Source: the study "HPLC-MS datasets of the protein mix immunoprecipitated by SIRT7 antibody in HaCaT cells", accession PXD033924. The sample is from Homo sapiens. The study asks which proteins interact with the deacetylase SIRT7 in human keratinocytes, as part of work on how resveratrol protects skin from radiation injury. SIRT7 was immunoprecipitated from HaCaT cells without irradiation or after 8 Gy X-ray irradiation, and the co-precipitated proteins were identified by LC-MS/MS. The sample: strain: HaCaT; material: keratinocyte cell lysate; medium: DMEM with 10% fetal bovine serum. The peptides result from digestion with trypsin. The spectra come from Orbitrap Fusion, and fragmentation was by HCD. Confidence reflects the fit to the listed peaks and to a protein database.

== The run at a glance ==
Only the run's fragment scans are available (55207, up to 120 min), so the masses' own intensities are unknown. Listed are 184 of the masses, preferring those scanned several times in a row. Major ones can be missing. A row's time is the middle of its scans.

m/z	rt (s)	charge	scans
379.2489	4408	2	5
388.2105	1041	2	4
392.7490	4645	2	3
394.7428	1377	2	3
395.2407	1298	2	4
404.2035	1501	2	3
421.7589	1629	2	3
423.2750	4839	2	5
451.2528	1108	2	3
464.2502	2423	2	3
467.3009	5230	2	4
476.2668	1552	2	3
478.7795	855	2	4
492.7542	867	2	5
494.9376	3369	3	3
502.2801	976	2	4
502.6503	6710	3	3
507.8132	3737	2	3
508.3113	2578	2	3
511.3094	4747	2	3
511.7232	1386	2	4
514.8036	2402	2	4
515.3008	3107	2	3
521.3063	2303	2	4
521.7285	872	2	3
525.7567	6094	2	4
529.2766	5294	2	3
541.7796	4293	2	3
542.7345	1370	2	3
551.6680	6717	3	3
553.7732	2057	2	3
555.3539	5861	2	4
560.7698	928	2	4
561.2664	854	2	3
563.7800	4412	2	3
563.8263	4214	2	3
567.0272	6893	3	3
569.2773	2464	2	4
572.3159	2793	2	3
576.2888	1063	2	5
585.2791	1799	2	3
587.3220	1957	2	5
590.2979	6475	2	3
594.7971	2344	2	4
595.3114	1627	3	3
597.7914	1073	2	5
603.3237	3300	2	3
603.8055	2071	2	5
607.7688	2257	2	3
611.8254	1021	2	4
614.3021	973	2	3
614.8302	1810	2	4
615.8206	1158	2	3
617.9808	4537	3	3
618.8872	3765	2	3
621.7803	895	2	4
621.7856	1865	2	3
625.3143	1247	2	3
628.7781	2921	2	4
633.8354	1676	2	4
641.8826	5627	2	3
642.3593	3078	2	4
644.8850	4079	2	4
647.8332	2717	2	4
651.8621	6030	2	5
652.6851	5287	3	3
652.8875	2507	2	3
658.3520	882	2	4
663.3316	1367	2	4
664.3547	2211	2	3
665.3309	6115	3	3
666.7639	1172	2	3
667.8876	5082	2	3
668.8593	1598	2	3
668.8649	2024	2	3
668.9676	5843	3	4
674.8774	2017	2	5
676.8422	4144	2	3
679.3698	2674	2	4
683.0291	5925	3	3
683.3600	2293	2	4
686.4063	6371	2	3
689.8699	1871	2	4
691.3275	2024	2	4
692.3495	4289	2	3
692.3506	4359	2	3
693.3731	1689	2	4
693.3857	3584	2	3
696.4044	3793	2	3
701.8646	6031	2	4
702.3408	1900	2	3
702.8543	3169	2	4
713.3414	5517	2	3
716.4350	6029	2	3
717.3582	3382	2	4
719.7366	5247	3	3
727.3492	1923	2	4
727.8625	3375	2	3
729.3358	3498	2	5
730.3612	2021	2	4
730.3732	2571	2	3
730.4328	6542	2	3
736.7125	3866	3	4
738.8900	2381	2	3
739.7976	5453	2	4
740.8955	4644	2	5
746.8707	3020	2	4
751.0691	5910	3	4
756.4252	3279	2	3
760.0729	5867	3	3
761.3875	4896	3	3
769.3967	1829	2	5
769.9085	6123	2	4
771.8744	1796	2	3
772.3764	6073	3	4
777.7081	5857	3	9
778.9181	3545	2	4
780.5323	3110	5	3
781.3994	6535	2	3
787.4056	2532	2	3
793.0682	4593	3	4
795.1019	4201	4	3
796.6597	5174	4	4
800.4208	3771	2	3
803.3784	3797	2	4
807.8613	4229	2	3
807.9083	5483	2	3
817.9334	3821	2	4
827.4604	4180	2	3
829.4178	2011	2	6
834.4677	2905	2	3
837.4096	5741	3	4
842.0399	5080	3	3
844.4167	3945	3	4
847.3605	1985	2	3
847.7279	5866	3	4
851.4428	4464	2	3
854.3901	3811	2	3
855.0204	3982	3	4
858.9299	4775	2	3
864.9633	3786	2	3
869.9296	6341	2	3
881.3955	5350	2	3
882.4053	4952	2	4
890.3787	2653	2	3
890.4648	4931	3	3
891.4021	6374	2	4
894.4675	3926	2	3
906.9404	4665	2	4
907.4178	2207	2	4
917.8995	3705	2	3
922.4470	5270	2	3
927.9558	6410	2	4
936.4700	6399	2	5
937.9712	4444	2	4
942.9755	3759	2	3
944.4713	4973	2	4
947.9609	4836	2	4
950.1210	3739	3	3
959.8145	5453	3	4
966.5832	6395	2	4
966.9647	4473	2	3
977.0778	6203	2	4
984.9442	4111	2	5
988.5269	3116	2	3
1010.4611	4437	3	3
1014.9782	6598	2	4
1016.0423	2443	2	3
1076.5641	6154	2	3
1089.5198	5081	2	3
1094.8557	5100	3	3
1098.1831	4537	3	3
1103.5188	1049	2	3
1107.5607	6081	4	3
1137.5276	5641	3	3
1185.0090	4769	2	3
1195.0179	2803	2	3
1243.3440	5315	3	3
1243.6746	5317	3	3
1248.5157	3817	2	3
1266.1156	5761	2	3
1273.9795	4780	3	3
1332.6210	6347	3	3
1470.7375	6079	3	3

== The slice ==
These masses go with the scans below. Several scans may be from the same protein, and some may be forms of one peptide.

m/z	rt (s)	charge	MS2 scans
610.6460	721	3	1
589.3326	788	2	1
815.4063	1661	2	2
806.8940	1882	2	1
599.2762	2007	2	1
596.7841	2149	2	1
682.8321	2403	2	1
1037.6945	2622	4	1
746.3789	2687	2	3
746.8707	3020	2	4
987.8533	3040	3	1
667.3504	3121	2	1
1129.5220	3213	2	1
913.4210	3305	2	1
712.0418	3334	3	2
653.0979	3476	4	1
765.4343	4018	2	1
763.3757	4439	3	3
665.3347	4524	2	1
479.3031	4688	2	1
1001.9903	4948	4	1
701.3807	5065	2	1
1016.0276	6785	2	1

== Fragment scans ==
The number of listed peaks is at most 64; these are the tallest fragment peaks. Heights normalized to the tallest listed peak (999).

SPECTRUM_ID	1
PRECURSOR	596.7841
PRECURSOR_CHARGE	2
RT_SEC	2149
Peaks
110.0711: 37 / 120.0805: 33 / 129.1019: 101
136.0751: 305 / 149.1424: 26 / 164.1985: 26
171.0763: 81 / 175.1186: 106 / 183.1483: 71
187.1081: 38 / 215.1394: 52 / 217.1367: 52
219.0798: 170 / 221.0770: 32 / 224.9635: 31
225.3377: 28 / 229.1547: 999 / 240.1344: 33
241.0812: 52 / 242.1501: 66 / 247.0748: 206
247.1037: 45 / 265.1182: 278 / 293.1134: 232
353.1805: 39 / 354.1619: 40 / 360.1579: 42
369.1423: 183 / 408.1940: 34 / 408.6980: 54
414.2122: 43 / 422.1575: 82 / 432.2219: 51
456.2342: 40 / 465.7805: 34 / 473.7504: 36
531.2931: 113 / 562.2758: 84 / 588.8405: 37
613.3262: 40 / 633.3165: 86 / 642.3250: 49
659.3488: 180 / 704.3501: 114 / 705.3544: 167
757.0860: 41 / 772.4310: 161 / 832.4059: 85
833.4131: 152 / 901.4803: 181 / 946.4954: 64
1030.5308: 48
Leading candidate: DMLQAASHYR via the M+1 peak 90%
Source protein: Nuclear pore complex protein Nup133 (NUP133, Q8WUM0)
Peak labels: imm Y 136.0751, b2+ 247.0748, a2+ 219.0798, y6+ isotope 705.3544, y7+ isotope 833.4131, y6+ 704.3501, y1+ 175.1186, y5+ 633.3165, y7+ 832.4059, y4+ 562.2758, y7-NH3++ isotope 408.6980, b3+ 360.1579, imm H 110.0711, y7-NH3++ 408.1940

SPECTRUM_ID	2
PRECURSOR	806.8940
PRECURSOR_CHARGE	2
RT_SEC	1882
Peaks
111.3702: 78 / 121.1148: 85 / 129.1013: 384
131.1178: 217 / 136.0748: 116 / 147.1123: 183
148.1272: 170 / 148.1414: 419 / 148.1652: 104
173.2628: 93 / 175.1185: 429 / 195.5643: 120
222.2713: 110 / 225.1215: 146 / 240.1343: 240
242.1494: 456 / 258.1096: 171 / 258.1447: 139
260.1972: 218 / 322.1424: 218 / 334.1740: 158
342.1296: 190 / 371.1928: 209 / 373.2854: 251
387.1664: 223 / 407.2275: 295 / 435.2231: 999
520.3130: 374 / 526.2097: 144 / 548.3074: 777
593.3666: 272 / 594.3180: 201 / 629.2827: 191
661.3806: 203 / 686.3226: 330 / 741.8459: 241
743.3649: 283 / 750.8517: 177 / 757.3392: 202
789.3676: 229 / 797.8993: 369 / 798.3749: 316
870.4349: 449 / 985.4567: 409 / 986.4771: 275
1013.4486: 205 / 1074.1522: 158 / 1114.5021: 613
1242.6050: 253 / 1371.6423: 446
Leading candidate: LQEKEDLQELN[-17.0265]DR 70%
Source protein: Prelamin-A/C (LMNA, P02545), if the peptide is right
Peak labels: y9+ 1114.5021, b2+ 242.1494, y7+ 870.4349, y11+ 1371.6423, y1+ 175.1185, y8+ 985.4567, prec-H2O++ 797.8993, y11++ 686.3226, prec-NH3++ 798.3749, b6+ 743.3649, y10+ 1242.6050, y12-NH3++ 741.8459, int(EK-H2O) 240.1343, y3+ 387.1664, b3+ 371.1928, y6+ 757.3392, y5+ 629.2827, int(QE) 258.1096, b2-NH3+ 225.1215, int(EK) 258.1447

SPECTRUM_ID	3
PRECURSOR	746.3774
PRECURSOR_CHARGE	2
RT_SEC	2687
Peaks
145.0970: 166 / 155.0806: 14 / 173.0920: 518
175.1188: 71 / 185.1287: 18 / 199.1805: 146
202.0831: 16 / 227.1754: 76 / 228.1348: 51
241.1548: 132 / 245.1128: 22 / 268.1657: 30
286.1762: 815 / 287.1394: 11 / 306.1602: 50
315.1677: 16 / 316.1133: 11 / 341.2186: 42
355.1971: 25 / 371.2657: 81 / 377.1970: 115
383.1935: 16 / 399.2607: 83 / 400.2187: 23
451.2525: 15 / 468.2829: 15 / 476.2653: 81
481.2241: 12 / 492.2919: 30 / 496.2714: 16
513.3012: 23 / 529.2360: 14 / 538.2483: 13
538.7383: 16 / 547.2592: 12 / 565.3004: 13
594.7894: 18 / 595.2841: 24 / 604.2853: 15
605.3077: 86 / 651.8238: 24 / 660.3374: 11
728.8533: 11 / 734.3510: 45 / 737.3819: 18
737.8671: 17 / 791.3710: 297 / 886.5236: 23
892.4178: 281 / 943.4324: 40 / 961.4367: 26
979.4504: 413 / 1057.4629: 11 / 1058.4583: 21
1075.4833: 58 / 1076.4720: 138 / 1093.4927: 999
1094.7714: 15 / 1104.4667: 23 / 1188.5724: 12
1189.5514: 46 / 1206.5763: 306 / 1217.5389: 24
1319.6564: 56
Leading candidate: TALINSTGEEVAMR 99%
Source protein: Prelamin-A/C (LMNA, P02545)
Peak labels: y10+ 1093.4927, b3+ 286.1762, b2+ 173.0920, y9+ 979.4504, y11+ 1206.5763, y7+ 791.3710, y8+ 892.4178, a2+ 145.0970, int(LI-CO) 199.1805, y10-NH3+ 1076.4720, y3+ 377.1970, y5+ 605.3077, b4+ 399.2607, y4+ 476.2653, a4+ 371.2657, int(LI) 227.1754, y1+ 175.1188, y10-H2O+ 1075.4833, y12+ 1319.6564, int(IN) 228.1348, y2+ 306.1602, y11-NH3+ 1189.5514, y6+ 734.3510, int(LIN) 341.2186, b3-H2O+ 268.1657, y9-H2O+ 961.4367, y11-NH3++ 595.2841, y12-NH3++ 651.8238, b5+ 513.3012, y11-H2O++ 594.7894, int(AL) 185.1287, prec-NH3++ 737.8671, int(INS) 315.1677, int(NS) 202.0831, y10-NH3++ 538.7383, b5-NH3+ 496.2714, b2-H2O+ 155.0806, y10-H2O++ 538.2483, y9-H2O++ 481.2241, y11-H2O+ 1188.5724, y12++ 660.3374, int(GEE) 316.1133

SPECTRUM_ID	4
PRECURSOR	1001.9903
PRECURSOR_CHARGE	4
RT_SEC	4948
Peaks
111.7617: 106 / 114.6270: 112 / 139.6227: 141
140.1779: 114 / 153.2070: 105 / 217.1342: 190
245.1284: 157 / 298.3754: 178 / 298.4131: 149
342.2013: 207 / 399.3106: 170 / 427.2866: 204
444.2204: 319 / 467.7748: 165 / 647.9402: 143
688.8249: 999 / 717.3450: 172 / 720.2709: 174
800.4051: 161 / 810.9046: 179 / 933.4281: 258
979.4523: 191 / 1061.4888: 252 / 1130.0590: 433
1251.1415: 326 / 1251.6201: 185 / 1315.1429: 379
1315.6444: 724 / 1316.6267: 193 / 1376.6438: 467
Leading candidate: ILDILGETC[+71.0371]KSEPVKEESSELEQPFAQDTSSVGPDR 90%
Source protein: Scaffold attachment factor B2 (SAFB2, Q14151) (or a close relative)
Peak labels: y13++ 688.8249, b23++ isotope 1315.6444, y13+ 1376.6438, b20++ 1130.0590, b23++ 1315.1429, y4+ 444.2204, y9+ 933.4281, y10+ 1061.4888, b3+ 342.2013, y24++ 1316.6267, int(PF-CO) 217.1342, y7+ 717.3450, int(PF) 245.1284

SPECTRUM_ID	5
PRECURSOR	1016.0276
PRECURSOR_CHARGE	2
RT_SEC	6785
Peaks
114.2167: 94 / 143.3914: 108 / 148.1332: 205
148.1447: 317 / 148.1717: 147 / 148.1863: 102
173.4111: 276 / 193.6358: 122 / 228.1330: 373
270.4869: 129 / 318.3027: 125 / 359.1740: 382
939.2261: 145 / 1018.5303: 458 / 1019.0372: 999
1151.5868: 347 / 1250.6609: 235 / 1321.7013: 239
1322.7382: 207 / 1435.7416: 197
Leading candidate: no peptide assigned

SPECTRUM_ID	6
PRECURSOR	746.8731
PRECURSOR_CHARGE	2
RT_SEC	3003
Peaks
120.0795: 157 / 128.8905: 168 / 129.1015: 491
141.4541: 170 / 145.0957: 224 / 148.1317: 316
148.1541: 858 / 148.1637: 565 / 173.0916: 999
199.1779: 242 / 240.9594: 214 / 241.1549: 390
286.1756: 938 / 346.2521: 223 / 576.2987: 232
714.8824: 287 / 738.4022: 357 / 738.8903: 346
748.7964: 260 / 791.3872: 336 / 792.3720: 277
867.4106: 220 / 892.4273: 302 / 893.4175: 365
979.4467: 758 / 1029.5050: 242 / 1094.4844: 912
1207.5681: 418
Leading candidate: unknown

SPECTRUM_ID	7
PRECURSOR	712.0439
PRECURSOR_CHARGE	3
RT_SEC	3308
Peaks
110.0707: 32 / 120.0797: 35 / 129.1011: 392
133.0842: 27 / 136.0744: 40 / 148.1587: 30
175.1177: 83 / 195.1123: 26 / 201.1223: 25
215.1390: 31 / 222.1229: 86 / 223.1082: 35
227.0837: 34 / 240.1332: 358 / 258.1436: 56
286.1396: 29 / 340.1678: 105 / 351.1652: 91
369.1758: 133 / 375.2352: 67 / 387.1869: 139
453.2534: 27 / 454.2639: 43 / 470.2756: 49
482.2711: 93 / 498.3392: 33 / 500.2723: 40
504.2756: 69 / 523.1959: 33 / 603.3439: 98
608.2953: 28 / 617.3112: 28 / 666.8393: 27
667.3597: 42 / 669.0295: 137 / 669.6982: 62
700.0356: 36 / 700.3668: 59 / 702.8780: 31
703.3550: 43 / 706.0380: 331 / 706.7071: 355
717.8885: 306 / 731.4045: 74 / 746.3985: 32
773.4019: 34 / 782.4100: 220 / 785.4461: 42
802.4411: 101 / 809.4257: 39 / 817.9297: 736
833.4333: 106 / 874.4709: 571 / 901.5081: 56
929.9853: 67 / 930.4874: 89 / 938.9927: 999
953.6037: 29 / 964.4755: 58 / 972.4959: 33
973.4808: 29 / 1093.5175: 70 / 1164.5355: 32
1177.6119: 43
Leading candidate: EKEIAETRFEVAQVESLR 99%
Source protein: Nucleoprotein TPR (TPR, P12270)
Peak labels: y16++ 938.9927, y14++ 817.9297, y15++ 874.4709, b2-H2O+ 240.1332, prec-H2O+++ 706.0380, y12++ 717.8885, y13++ 782.4100, b3+ 387.1869, y17+++ 669.0295, b3-H2O+ 369.1758, y7+ 802.4411, y5+ 603.3439, y16-NH3++ 930.4874, y1+ 175.1177, y6+ 731.4045, y4+ 504.2756, y3+ 375.2352, y16-H2O++ 929.9853, b2+ 258.1436, y8+ 901.5081, y10+ 1177.6119, y11++ 667.3597, b4+ 500.2723, y14-NH3++ 809.4257, imm F 120.0797, y13-H2O++ 773.4019, b10++ 617.3112, b10-H2O++ 608.2953, b11++ 666.8393, int(SL) 201.1223

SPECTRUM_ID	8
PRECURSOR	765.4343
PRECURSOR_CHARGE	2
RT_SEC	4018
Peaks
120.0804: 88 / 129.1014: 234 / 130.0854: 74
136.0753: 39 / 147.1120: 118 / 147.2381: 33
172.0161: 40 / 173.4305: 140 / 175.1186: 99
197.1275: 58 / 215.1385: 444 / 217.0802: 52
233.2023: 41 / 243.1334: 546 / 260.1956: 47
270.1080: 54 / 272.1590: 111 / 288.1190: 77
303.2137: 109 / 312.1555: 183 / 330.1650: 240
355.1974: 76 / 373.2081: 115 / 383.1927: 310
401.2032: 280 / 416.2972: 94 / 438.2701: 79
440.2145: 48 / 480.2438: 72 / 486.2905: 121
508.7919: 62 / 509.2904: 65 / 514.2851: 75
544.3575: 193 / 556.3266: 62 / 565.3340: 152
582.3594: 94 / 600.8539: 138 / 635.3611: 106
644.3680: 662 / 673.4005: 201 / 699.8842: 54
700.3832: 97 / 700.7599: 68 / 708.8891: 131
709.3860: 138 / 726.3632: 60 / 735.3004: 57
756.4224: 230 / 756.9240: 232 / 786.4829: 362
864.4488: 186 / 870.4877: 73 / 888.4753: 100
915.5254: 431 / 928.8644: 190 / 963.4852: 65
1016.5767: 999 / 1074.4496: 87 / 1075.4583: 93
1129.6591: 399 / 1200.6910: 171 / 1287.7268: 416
Leading candidate: LESALTELEQLRK 90%
Source protein: Nucleoprotein TPR (TPR, P12270)
Peak labels: y8+ 1016.5767, y11++ 644.3680, b2+ 243.1334, a2+ 215.1385, y7+ 915.5254, y11+ 1287.7268, y9+ 1129.6591, y6+ 786.4829, b4-H2O+ 383.1927, b4+ 401.2032, b3+ 330.1650, y1-H2O+ 129.1014, prec-NH3++ 756.9240, prec-H2O++ 756.4224, y5+ 673.4005, y4+ 544.3575, b3-H2O+ 312.1555, y10+ 1200.6910, y9++ 565.3340, y10++ 600.8539, y12++ isotope 709.3860, y12++ 708.8891, a5+ 486.2905, y1+ 147.1120, a4+ 373.2081, int(SAL) 272.1590, y2+ 303.2137, y11-H2O++ 635.3611, y12-NH3++ 700.3832, y3+ 416.2972, int(ESA) 288.1190, b5+ 514.2851, y1-NH3+ 130.0854, y8++ isotope 509.2904, y9-H2O++ 556.3266, y8++ 508.7919, b7-H2O+ 726.3632, y12-H2O++ 699.8842, int(ESA-H2O) 270.1080, int(ES) 217.0802

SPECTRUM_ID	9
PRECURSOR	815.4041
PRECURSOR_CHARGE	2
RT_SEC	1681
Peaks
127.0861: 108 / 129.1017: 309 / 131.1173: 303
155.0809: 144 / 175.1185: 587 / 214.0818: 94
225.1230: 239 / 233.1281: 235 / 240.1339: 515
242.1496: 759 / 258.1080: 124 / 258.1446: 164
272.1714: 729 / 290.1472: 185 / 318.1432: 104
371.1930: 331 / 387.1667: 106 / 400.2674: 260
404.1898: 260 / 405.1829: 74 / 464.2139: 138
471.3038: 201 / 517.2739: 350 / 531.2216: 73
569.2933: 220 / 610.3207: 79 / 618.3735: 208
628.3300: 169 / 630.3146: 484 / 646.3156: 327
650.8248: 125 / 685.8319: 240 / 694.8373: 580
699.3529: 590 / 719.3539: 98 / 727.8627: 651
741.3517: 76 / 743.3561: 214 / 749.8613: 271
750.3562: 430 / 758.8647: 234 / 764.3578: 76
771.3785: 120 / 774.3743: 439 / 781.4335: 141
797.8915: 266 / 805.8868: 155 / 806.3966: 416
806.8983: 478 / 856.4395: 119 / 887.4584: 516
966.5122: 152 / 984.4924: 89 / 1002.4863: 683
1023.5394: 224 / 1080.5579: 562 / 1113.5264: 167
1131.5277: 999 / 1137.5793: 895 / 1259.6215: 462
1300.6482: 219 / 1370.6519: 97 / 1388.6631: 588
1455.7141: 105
Leading candidate: LQEKEDLQELNDR 99%
Source protein: Prelamin-A/C (LMNA, P02545)
Peak labels: y9+ 1131.5277, b2+ 242.1496, y8+ 1002.4863, y11+ 1388.6631, y1+ 175.1185, y11++ 694.8373, y7+ 887.4584, int(EK-H2O) 240.1339, y10++ 630.3146, prec-NH3++ 806.8983, y10+ 1259.6215, y6+ 774.3743, y12-NH3++ 750.3562, prec-H2O++ 806.3966, y4+ 517.2739, b3+ 371.1930, y5+ 646.3156, y12-H2O++ 749.8613, y3+ 404.1898, y11-H2O++ 685.8319, b2-NH3+ 225.1230, y12++ 758.8647, b6+ 743.3561, y2+ 290.1472, b5+ 628.3300, int(EK) 258.1446, int(QE) 258.1080, b7+ 856.4395, y3-NH3+ 387.1667, y11-H2O+ 1370.6519, b8+ 984.4924, b5-H2O+ 610.3207
Probable co-eluting peptide: SSGPYGGGGQYFAKPR/2 at m/z 814.89, with y2+ 272.1714, y3+ 400.2674, y4+ 471.3038, y5+ 618.3735, y6+ 781.4335, y8+ 966.5122, y9+ 1023.5394, y10+ 1080.5579, y11+ 1137.5793, y12+ 1300.6482

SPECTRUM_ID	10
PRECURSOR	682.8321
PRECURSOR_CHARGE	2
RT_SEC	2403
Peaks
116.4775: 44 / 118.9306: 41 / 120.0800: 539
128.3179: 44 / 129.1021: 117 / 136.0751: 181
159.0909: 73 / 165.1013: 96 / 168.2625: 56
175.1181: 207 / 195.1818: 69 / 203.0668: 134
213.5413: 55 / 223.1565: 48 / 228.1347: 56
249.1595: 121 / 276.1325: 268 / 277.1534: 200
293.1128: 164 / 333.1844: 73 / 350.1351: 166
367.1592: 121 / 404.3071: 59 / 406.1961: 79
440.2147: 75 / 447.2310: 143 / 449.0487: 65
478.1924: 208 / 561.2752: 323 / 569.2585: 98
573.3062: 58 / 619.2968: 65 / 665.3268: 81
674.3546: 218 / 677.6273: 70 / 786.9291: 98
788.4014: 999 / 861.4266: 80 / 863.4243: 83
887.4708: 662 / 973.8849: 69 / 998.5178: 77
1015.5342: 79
Leading candidate: SDFQVNLNNASR 99%
Source protein: Catenin delta-1 (CTNND1, O60716)
Peak labels: y7+ 788.4014, y8+ 887.4708, imm F 120.0800, y5+ 561.2752, int(FQ) 276.1325, y6+ 674.3546, b4+ 478.1924, y1+ 175.1181, b3+ 350.1351, y4+ 447.2310, b2+ 203.0668, y9+ 1015.5342, y3+ 333.1844, int(QV) 228.1347

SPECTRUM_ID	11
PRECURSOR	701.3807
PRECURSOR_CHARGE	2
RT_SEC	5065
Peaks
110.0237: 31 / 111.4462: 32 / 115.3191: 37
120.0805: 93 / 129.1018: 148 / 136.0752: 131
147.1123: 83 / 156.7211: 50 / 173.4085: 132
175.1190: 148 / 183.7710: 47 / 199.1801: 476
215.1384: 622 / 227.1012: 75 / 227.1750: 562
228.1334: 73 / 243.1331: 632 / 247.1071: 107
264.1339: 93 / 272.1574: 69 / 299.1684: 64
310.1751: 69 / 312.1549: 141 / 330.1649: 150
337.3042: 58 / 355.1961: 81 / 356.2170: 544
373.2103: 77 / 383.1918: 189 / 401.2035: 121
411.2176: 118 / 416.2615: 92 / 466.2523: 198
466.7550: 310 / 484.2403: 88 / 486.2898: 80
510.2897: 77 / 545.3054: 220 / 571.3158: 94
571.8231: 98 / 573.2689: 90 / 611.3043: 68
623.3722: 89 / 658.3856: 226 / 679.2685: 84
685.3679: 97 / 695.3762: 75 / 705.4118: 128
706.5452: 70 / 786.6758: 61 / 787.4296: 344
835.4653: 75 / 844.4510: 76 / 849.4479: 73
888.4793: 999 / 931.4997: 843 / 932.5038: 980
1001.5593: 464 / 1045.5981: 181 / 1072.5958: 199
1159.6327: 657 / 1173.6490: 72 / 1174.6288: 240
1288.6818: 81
Against scan 8, this peptide measures about 128.11 Da lighter. The peaks in common include scan 8's b2+, b3+ and b4+. Moved by the same mass: that scan's y4+ to 416.2615 (y3+ here), y5+ to 545.3054 (y4+ here), y6+ to 658.3856 (y5+ here), y7+ to 787.4296 (y6+ here), y8+ to 888.4793 (y7+ here).
Leading candidate: LESALTELEQLR 99%
Source protein: Nucleoprotein TPR (TPR, P12270)
Peak labels: y7+ 888.4793, y10+ 1159.6327, b2+ 243.1331, a2+ 215.1384, y8+ 1001.5593, y6+ 787.4296, y5+ 658.3856, y4+ 545.3054, y9+ 1072.5958, b4-H2O+ 383.1918, b3+ 330.1649, y1+ 175.1190, b3-H2O+ 312.1549, b4+ 401.2035, y10-H2O++ 571.3158, y3+ 416.2615, y11+ 1288.6818, a4+ 373.2103

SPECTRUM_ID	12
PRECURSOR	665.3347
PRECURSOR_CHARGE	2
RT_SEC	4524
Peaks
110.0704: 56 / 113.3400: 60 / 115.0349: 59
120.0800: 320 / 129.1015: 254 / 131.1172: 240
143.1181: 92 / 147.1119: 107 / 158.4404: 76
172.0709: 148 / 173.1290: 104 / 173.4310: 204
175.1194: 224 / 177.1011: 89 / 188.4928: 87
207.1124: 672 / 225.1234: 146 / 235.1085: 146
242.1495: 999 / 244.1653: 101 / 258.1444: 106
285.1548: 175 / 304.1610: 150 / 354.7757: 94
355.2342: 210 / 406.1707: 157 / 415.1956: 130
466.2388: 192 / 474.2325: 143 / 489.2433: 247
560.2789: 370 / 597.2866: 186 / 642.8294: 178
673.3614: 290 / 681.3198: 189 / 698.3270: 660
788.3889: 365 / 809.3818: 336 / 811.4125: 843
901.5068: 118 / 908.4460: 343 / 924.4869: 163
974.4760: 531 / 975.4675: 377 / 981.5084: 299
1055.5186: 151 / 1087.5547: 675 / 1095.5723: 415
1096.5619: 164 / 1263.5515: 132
Leading candidate: SFNGLLTMYQR 99%
Source protein: Laminin subunit beta-3 (LAMB3, Q13751)
Peak labels: y6+ 811.4125, a2+ 207.1124, y5+ 698.3270, y9+ 1095.5723, imm F 120.0800, y8+ 981.5084, y1+ 175.1194, y3+ 466.2388, y4+ 597.2866, int(NGL) 285.1548, y7+ 924.4869, b4+ 406.1707, b2+ 235.1085
Probable co-eluting peptide: LQLWDIAGQER/2 at m/z 664.85, with b2+ 242.1495, y2+ 304.1610, b3+ 355.2342, y4+ 489.2433, y5+ 560.2789, y6+ 673.3614, y7+ 788.3889, y9+ 1087.5547

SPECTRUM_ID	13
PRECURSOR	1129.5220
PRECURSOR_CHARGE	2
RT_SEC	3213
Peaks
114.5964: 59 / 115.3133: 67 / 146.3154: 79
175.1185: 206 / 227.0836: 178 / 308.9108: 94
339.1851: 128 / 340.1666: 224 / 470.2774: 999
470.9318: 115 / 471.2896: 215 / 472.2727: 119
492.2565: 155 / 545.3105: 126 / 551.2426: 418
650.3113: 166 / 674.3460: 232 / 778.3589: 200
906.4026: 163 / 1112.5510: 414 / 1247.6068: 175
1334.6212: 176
Leading candidate: MLSTAYEQSAQAAQQVSDSSR 90%
Source protein: Laminin subunit beta-3 (LAMB3, Q13751)
Peak labels: y5+ 551.2426, y1+ 175.1185, y7+ 778.3589, y13+ 1334.6212, y12+ 1247.6068, y6+ 650.3113, b8-H2O+ 906.4026

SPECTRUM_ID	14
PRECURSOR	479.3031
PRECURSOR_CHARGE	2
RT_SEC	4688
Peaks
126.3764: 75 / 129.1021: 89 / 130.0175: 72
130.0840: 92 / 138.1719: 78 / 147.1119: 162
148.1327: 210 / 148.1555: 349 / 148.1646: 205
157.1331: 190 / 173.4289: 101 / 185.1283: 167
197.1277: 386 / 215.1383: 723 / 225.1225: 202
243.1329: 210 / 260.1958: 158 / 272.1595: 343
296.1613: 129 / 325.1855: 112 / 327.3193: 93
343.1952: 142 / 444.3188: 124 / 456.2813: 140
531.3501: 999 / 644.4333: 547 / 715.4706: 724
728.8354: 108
Leading candidate: ELALSALLK 99%
Source protein: Nucleolar complex protein 4 homolog (NOC4L, Q9BVI4)
Peak labels: y5+ 531.3501, y7+ 715.4706, a2+ 215.1383, y6+ 644.4333, int(ALS) 272.1595, b2+ 243.1329, b2-H2O+ 225.1225, int(LA-CO) 157.1331, int(LA) 185.1283, y1+ 147.1119, y2+ 260.1958, int(ALSA) 343.1952, b3-H2O+ 296.1613, y4+ 444.3188, y1-NH3+ 130.0840, y1-H2O+ 129.1021

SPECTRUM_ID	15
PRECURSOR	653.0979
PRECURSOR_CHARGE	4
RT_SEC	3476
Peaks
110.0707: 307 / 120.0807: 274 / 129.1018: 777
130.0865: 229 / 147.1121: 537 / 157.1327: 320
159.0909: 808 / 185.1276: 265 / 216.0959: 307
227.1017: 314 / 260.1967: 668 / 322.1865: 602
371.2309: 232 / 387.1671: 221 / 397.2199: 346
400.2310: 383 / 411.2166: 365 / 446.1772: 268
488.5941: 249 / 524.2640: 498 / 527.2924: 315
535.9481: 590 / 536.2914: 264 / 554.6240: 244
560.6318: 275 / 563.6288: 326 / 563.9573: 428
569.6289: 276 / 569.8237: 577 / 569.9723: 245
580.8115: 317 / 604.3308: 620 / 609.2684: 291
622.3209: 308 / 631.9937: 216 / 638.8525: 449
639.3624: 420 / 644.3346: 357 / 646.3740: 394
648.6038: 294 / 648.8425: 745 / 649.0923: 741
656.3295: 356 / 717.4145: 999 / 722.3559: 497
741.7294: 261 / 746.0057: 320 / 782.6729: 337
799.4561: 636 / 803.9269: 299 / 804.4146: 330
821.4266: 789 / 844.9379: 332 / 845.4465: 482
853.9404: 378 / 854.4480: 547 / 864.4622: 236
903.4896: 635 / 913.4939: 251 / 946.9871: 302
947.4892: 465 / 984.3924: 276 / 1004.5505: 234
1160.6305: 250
Leading candidate: RLEQEKELLHSQNTWLNTELK 99%
Source protein: Nucleoprotein TPR (TPR, P12270)
Peak labels: y6+ 717.4145, imm W 159.0909, y1-H2O+ 129.1018, prec-NH3++++ 648.8425, prec-NH3++++ isotope 649.0923, y2+ 260.1967, y7+ 903.4896, y5+ 604.3308, b13+++ 535.9481, b14++ isotope 854.4480, y1+ 147.1121, b14-H2O++ isotope 845.4465, b15++ isotope 947.4892, b10++ 638.8525, b14++ 853.9404, b5+ 656.3295, b14-H2O++ 844.9379, b4+ 527.2924, imm H 110.0707, b15++ 946.9871, prec-H2O++++ 648.6038, b14+++ 569.6289, y8+ 1004.5505, y3-H2O+ 371.2309, y1-NH3+ 130.0865

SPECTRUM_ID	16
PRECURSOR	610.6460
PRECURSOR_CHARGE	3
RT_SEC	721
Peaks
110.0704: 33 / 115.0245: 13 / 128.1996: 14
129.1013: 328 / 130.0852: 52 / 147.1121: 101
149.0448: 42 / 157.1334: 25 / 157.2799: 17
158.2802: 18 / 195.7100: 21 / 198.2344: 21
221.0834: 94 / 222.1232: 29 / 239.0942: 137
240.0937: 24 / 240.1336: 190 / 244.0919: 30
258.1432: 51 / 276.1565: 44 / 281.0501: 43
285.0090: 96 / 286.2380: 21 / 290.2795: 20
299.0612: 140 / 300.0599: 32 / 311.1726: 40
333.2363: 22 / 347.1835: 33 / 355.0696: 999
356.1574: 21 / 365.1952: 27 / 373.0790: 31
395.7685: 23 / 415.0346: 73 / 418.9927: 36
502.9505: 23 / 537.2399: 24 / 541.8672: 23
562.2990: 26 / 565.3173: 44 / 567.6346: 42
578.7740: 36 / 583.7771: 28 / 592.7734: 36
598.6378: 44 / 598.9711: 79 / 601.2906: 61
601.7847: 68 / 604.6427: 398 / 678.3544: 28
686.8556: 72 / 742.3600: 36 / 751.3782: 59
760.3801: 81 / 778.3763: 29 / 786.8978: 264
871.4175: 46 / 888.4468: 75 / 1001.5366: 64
Leading candidate: EKAENEKIQNEQLEK 99%
Source protein: Nucleoprotein TPR (TPR, P12270)
Peak labels: prec-H2O+++ 604.6427, y1-H2O+ 129.1013, y13++ 786.8978, b2-H2O+ 240.1336, y1+ 147.1121, y6+ 760.3801, y7+ 888.4468, y11++ 686.8556, y8+ 1001.5366, y12++ 751.3782, y1-NH3+ 130.0852, b2+ 258.1432, y7-NH3+ 871.4175, y9++ 565.3173, y2+ 276.1565, y14+++ 567.6346, b3-H2O+ 311.1726, y6-H2O+ 742.3600, y13-NH3++ 778.3763, y11-NH3++ 678.3544

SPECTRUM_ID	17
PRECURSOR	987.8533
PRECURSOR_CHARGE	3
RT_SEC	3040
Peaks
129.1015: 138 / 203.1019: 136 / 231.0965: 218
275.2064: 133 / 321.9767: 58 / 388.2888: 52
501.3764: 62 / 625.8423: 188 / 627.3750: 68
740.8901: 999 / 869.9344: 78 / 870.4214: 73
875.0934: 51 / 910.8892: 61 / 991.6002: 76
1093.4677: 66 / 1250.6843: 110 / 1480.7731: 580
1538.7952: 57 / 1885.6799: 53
Leading candidate: no confident match

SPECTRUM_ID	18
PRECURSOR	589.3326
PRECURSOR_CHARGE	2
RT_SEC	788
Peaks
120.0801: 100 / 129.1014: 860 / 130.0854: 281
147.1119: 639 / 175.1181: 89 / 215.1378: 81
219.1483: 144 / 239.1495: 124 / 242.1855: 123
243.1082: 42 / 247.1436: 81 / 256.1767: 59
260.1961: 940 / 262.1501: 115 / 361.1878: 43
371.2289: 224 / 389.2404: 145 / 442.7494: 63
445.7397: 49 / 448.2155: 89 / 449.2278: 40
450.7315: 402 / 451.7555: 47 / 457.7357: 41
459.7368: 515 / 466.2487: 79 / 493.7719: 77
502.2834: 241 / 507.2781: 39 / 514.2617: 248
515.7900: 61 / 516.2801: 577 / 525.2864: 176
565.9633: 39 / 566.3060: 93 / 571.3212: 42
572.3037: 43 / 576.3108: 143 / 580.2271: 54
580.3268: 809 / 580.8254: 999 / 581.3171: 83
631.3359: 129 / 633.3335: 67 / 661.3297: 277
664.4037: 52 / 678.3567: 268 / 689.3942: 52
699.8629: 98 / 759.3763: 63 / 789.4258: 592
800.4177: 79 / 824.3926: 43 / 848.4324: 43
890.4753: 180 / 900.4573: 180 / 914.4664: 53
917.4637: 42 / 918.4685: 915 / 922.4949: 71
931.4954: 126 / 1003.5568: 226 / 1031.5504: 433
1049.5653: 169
Leading candidate: VREEFKELK 99%
Source protein: Prelamin-A/C (LMNA, P02545)
Peak labels: prec-H2O++ isotope 580.8254, y2+ 260.1961, b7+ 918.4685, y1-H2O+ 129.1014, prec-H2O++ 580.3268, y1+ 147.1119, b6+ 789.4258, b8++ 516.2801, b7++ 459.7368, b8+ 1031.5504, b7-H2O++ 450.7315, y1-NH3+ 130.0854, b5+ 661.3297, b4+ 514.2617, a8+ 1003.5568, y3-H2O+ 371.2289, b7-H2O+ 900.4573, a7+ 890.4753, y3+ 389.2404, b2-NH3+ 239.1495, y2-H2O+ 242.1855, imm F 120.0801, y7+ 922.4949, a5+ 633.3335, b2+ 256.1767, y5+ 664.4037, b8-H2O++ 507.2781

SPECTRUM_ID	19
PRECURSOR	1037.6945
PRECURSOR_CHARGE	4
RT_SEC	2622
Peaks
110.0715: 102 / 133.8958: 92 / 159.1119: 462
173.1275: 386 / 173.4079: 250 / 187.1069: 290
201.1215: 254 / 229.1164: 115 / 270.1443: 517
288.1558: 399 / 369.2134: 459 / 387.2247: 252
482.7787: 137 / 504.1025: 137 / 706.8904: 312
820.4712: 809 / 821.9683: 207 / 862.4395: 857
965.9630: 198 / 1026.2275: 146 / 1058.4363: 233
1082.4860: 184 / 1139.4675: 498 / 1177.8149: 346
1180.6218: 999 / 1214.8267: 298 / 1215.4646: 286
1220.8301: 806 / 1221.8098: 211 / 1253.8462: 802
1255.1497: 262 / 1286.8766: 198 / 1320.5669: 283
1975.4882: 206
Leading candidate: SVTVVEDDEDEDGDDLLHHHHGSHC[+71.0371]SSSGDPAEYNLR via the M+3 peak 60%
Source protein: Prelamin-A/C (LMNA, P02545), if the peptide is right
Peak labels: y7+ 862.4395, b3-H2O+ 270.1443, a2+ 159.1119, b4-H2O+ 369.2134, b3+ 288.1558, b2+ 187.1069, y23++ 1320.5669, b4+ 387.2247, imm H 110.0715

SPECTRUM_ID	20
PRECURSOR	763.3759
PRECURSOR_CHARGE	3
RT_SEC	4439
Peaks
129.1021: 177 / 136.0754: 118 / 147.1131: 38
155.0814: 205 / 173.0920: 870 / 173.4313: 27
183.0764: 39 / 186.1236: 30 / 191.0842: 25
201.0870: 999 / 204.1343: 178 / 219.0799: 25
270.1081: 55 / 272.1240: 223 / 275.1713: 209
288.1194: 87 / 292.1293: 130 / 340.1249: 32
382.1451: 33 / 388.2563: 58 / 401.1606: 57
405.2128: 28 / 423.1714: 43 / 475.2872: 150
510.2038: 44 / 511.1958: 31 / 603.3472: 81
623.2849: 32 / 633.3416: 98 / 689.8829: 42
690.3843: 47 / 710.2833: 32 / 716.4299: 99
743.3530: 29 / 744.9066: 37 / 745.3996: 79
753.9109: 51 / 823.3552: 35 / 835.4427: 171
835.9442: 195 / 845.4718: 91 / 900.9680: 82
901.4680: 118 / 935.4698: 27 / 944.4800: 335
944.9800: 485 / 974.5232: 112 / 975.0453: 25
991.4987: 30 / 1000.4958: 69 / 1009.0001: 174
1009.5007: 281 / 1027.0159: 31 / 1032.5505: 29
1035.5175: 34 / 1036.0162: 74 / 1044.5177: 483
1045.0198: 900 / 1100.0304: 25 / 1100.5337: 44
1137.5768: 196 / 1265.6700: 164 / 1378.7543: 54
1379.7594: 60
Leading candidate: AEAESMYQIKYEELQSLAGK 99%
Source protein: Keratin, type II cytoskeletal 8 (KRT8, P05787) (or a close relative)
Peak labels: b2+ 201.0870, y18++ isotope 1045.0198, a2+ 173.0920, y16++ isotope 944.9800, y18++ 1044.5177, y16++ 944.4800, y17++ isotope 1009.5007, b3+ 272.1240, y3+ 275.1713, y10+ 1137.5768, y14++ isotope 835.9442, y2+ 204.1343, y1-H2O+ 129.1021, y17++ 1009.0001, y14++ 835.4427, y11+ 1265.6700, y5+ 475.2872, int(YQ) 292.1293, y15++ isotope 901.4680, imm Y 136.0754, y9+ 974.5232, y7+ 716.4299, y11++ 633.3416, y8+ 845.4718, int(AES) 288.1194, y15++ 900.9680, y6+ 603.3472, y13-NH3++ 745.3996, y18-H2O++ isotope 1036.0162, y17-NH3++ 1000.4958, y12+ isotope 1379.7594, y4+ 388.2563, int(AES-H2O) 270.1081, y12+ 1378.7543, y13++ 753.9109, y12++ isotope 690.3843, int(SMYQ) 510.2038, y19-NH3++ 1100.5337, int(MYQ) 423.1714, y12++ 689.8829, b2-H2O+ 183.0764, y1+ 147.1131, y13-H2O++ 744.9066, y18-H2O++ 1035.5175, int(SMY) 382.1451, y2-H2O+ 186.1236, int(YQI) 405.2128, y16-H2O++ 935.4698, int(SM-CO) 191.0842, y19-H2O++ 1100.0304, int(SM) 219.0799

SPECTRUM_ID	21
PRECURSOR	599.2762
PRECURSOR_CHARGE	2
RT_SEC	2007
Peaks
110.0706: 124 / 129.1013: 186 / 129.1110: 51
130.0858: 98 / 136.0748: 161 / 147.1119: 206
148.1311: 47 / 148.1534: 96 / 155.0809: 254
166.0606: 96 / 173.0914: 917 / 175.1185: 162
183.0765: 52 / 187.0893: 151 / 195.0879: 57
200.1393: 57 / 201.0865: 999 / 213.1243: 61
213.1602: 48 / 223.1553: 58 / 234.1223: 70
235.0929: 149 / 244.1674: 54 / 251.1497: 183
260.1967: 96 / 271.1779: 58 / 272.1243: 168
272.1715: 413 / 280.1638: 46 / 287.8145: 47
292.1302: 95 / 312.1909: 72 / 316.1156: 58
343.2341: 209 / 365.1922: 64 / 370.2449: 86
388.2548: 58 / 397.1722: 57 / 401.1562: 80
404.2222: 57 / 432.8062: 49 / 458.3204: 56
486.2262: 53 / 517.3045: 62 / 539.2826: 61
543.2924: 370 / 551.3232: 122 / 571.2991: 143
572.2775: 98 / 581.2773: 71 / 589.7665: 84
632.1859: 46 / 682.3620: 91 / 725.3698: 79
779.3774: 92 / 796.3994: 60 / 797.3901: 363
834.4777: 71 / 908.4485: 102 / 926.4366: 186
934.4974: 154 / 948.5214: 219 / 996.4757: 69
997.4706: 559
Relative to scan 20, the neutral mass is about 1090.57 Da lighter. Shared peaks include that scan's b2+, b3+ and y1+.
Leading candidate: AEAES[+27.9949]MYQIK 90%
Source protein: Keratin, type II cytoskeletal 8 (KRT8, P05787) (or a close relative)
Peak labels: b2+ 201.0865, a2+ 173.0914, y8+ 997.4706, y6+ 797.3901, y1+ 147.1119, y7+ 926.4366, y1-H2O+ 129.1013, b3+ 272.1243, imm Y 136.0748, y4+ 551.3232, y1-NH3+ 130.0858, y2+ 260.1967, int(YQ) 292.1302, y6-H2O+ 779.3774, y5+ 682.3620, y3-H2O+ 370.2449, y3+ 388.2548, int(AES[+27.9949]) 316.1156, b2-H2O+ 183.0765

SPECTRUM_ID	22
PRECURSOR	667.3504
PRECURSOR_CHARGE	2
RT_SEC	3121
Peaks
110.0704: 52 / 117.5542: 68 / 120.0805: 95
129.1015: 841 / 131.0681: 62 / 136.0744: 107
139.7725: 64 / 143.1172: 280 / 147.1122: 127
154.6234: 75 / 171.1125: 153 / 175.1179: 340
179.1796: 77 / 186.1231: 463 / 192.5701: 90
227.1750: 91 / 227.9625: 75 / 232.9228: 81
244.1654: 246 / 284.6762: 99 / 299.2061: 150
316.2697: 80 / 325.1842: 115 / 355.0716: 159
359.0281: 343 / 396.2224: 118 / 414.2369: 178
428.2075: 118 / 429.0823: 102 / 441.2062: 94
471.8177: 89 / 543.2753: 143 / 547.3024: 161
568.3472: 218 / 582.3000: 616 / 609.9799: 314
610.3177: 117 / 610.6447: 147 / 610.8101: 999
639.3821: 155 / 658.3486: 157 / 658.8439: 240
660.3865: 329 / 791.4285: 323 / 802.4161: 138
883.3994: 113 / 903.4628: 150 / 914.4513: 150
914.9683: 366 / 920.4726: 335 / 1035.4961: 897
Leading candidate: IGKDEMLQMIR 99%
Source protein: SWI/SNF-related matrix-associated actin-dependent regulator of chromatin subfamily A member 5 (SMARCA5, O60264)
Peak labels: y10++ 610.8101, y8+ 1035.4961, y9++ 582.3000, int(GK) 186.1231, y1+ 175.1179, y7+ 920.4726, y5+ 660.3865, y6+ 791.4285, a2+ 143.1172, prec-NH3++ 658.8439, b4+ 414.2369, y4+ 547.3024, prec-H2O++ 658.3486, b2+ 171.1125, b3+ 299.2061, b5+ 543.2753, y6++ 396.2224

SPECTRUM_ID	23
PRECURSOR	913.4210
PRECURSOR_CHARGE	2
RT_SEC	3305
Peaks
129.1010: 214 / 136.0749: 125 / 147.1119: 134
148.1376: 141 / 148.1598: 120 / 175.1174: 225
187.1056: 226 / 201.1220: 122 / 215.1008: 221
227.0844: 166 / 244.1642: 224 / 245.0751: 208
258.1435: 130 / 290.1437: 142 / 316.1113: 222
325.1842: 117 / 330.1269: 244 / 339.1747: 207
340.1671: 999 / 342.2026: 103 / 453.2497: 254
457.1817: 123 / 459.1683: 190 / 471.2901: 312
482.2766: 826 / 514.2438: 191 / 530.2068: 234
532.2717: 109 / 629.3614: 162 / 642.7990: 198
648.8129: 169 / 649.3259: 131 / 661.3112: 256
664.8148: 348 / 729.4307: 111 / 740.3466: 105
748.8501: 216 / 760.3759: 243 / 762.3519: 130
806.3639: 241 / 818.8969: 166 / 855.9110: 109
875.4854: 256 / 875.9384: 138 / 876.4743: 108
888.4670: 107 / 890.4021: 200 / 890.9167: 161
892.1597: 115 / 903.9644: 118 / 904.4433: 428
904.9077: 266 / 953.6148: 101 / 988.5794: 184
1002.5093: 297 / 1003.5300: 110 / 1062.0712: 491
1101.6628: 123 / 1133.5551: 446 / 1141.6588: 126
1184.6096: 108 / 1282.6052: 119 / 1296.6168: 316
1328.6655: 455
Leading candidate: DVDEAYMNKVELES[+27.9949]R 90%
Source protein: Keratin, type II cytoskeletal 8 (KRT8, P05787) (or a close relative)
Peak labels: y9+ 1133.5551, y10+ 1296.6168, y8+ 1002.5093, y5+ 661.3112, b3+ 330.1269, y6+ 760.3759, y13++ 806.3639, b5+ 530.2068, a2+ 187.1056, y1+ 175.1174, int(DEA) 316.1113, b2+ 215.1008, y12++ 748.8501, b4+ 459.1683, y10++ 648.8129, y2+ 290.1437, imm Y 136.0749, y4+ 532.2717, y7+ 888.4670, int(VEL) 342.2026

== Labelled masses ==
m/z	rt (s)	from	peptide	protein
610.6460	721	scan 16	EKAENEKIQNEQLEK	TPR
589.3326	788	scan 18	VREEFKELK	LMNA
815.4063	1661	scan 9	LQEKEDLQELNDR	LMNA
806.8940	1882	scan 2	LQEKEDLQELN[-17.0265]DR (uncertain)	LMNA, if the peptide is right
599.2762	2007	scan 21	AEAES[+27.9949]MYQIK	KRT8 (or a close relative)
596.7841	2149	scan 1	DMLQAASHYR via the M+1 peak	NUP133
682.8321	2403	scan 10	SDFQVNLNNASR	CTNND1
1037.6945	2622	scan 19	SVTVVEDDEDEDGDDLLHHHHGSHC[+71.0371]SSSGDPAEYNLR via the M+3 peak (uncertain)	LMNA, if the peptide is right
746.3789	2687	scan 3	TALINSTGEEVAMR	LMNA
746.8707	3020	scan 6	unassigned	-
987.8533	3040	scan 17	unassigned	-
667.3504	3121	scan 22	IGKDEMLQMIR	SMARCA5
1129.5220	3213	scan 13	MLSTAYEQSAQAAQQVSDSSR	LAMB3
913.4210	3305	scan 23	DVDEAYMNKVELES[+27.9949]R	KRT8 (or a close relative)
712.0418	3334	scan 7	EKEIAETRFEVAQVESLR	TPR
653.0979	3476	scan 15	RLEQEKELLHSQNTWLNTELK	TPR
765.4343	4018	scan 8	LESALTELEQLRK	TPR
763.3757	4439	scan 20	AEAESMYQIKYEELQSLAGK	KRT8 (or a close relative)
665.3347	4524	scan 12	SFNGLLTMYQR	LAMB3
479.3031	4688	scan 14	ELALSALLK	NOC4L
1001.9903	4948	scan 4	ILDILGETC[+71.0371]KSEPVKEESSELEQPFAQDTSSVGPDR	SAFB2 (or a close relative)
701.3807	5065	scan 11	LESALTELEQLR	TPR
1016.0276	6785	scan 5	unassigned	-

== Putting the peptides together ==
- Scans 3, 9 and 18: 3 peptides of Prelamin-A/C (LMNA, P02545). These scans cover residues 29-41, 109-117 and 528-541 of its 664 residues. Scans 2 and 19 may belong here too.
- Scans 7, 8, 11, 15 and 16: 5 peptides of Nucleoprotein TPR (TPR, P12270). These scans cover residues 182-202, 583-595, 685-699 and 1206-1223 of its 2363 residues.
- Scans 12 and 13: 2 peptides of Laminin subunit beta-3 (LAMB3, Q13751). These scans cover residues 688-698 and 717-737 of its 1172 residues.
- Scans 20, 21 and 23: 3 peptides of Keratin, type II cytoskeletal 8 (KRT8, P05787). These scans cover residues 199-213 and 276-295 of its 483 residues.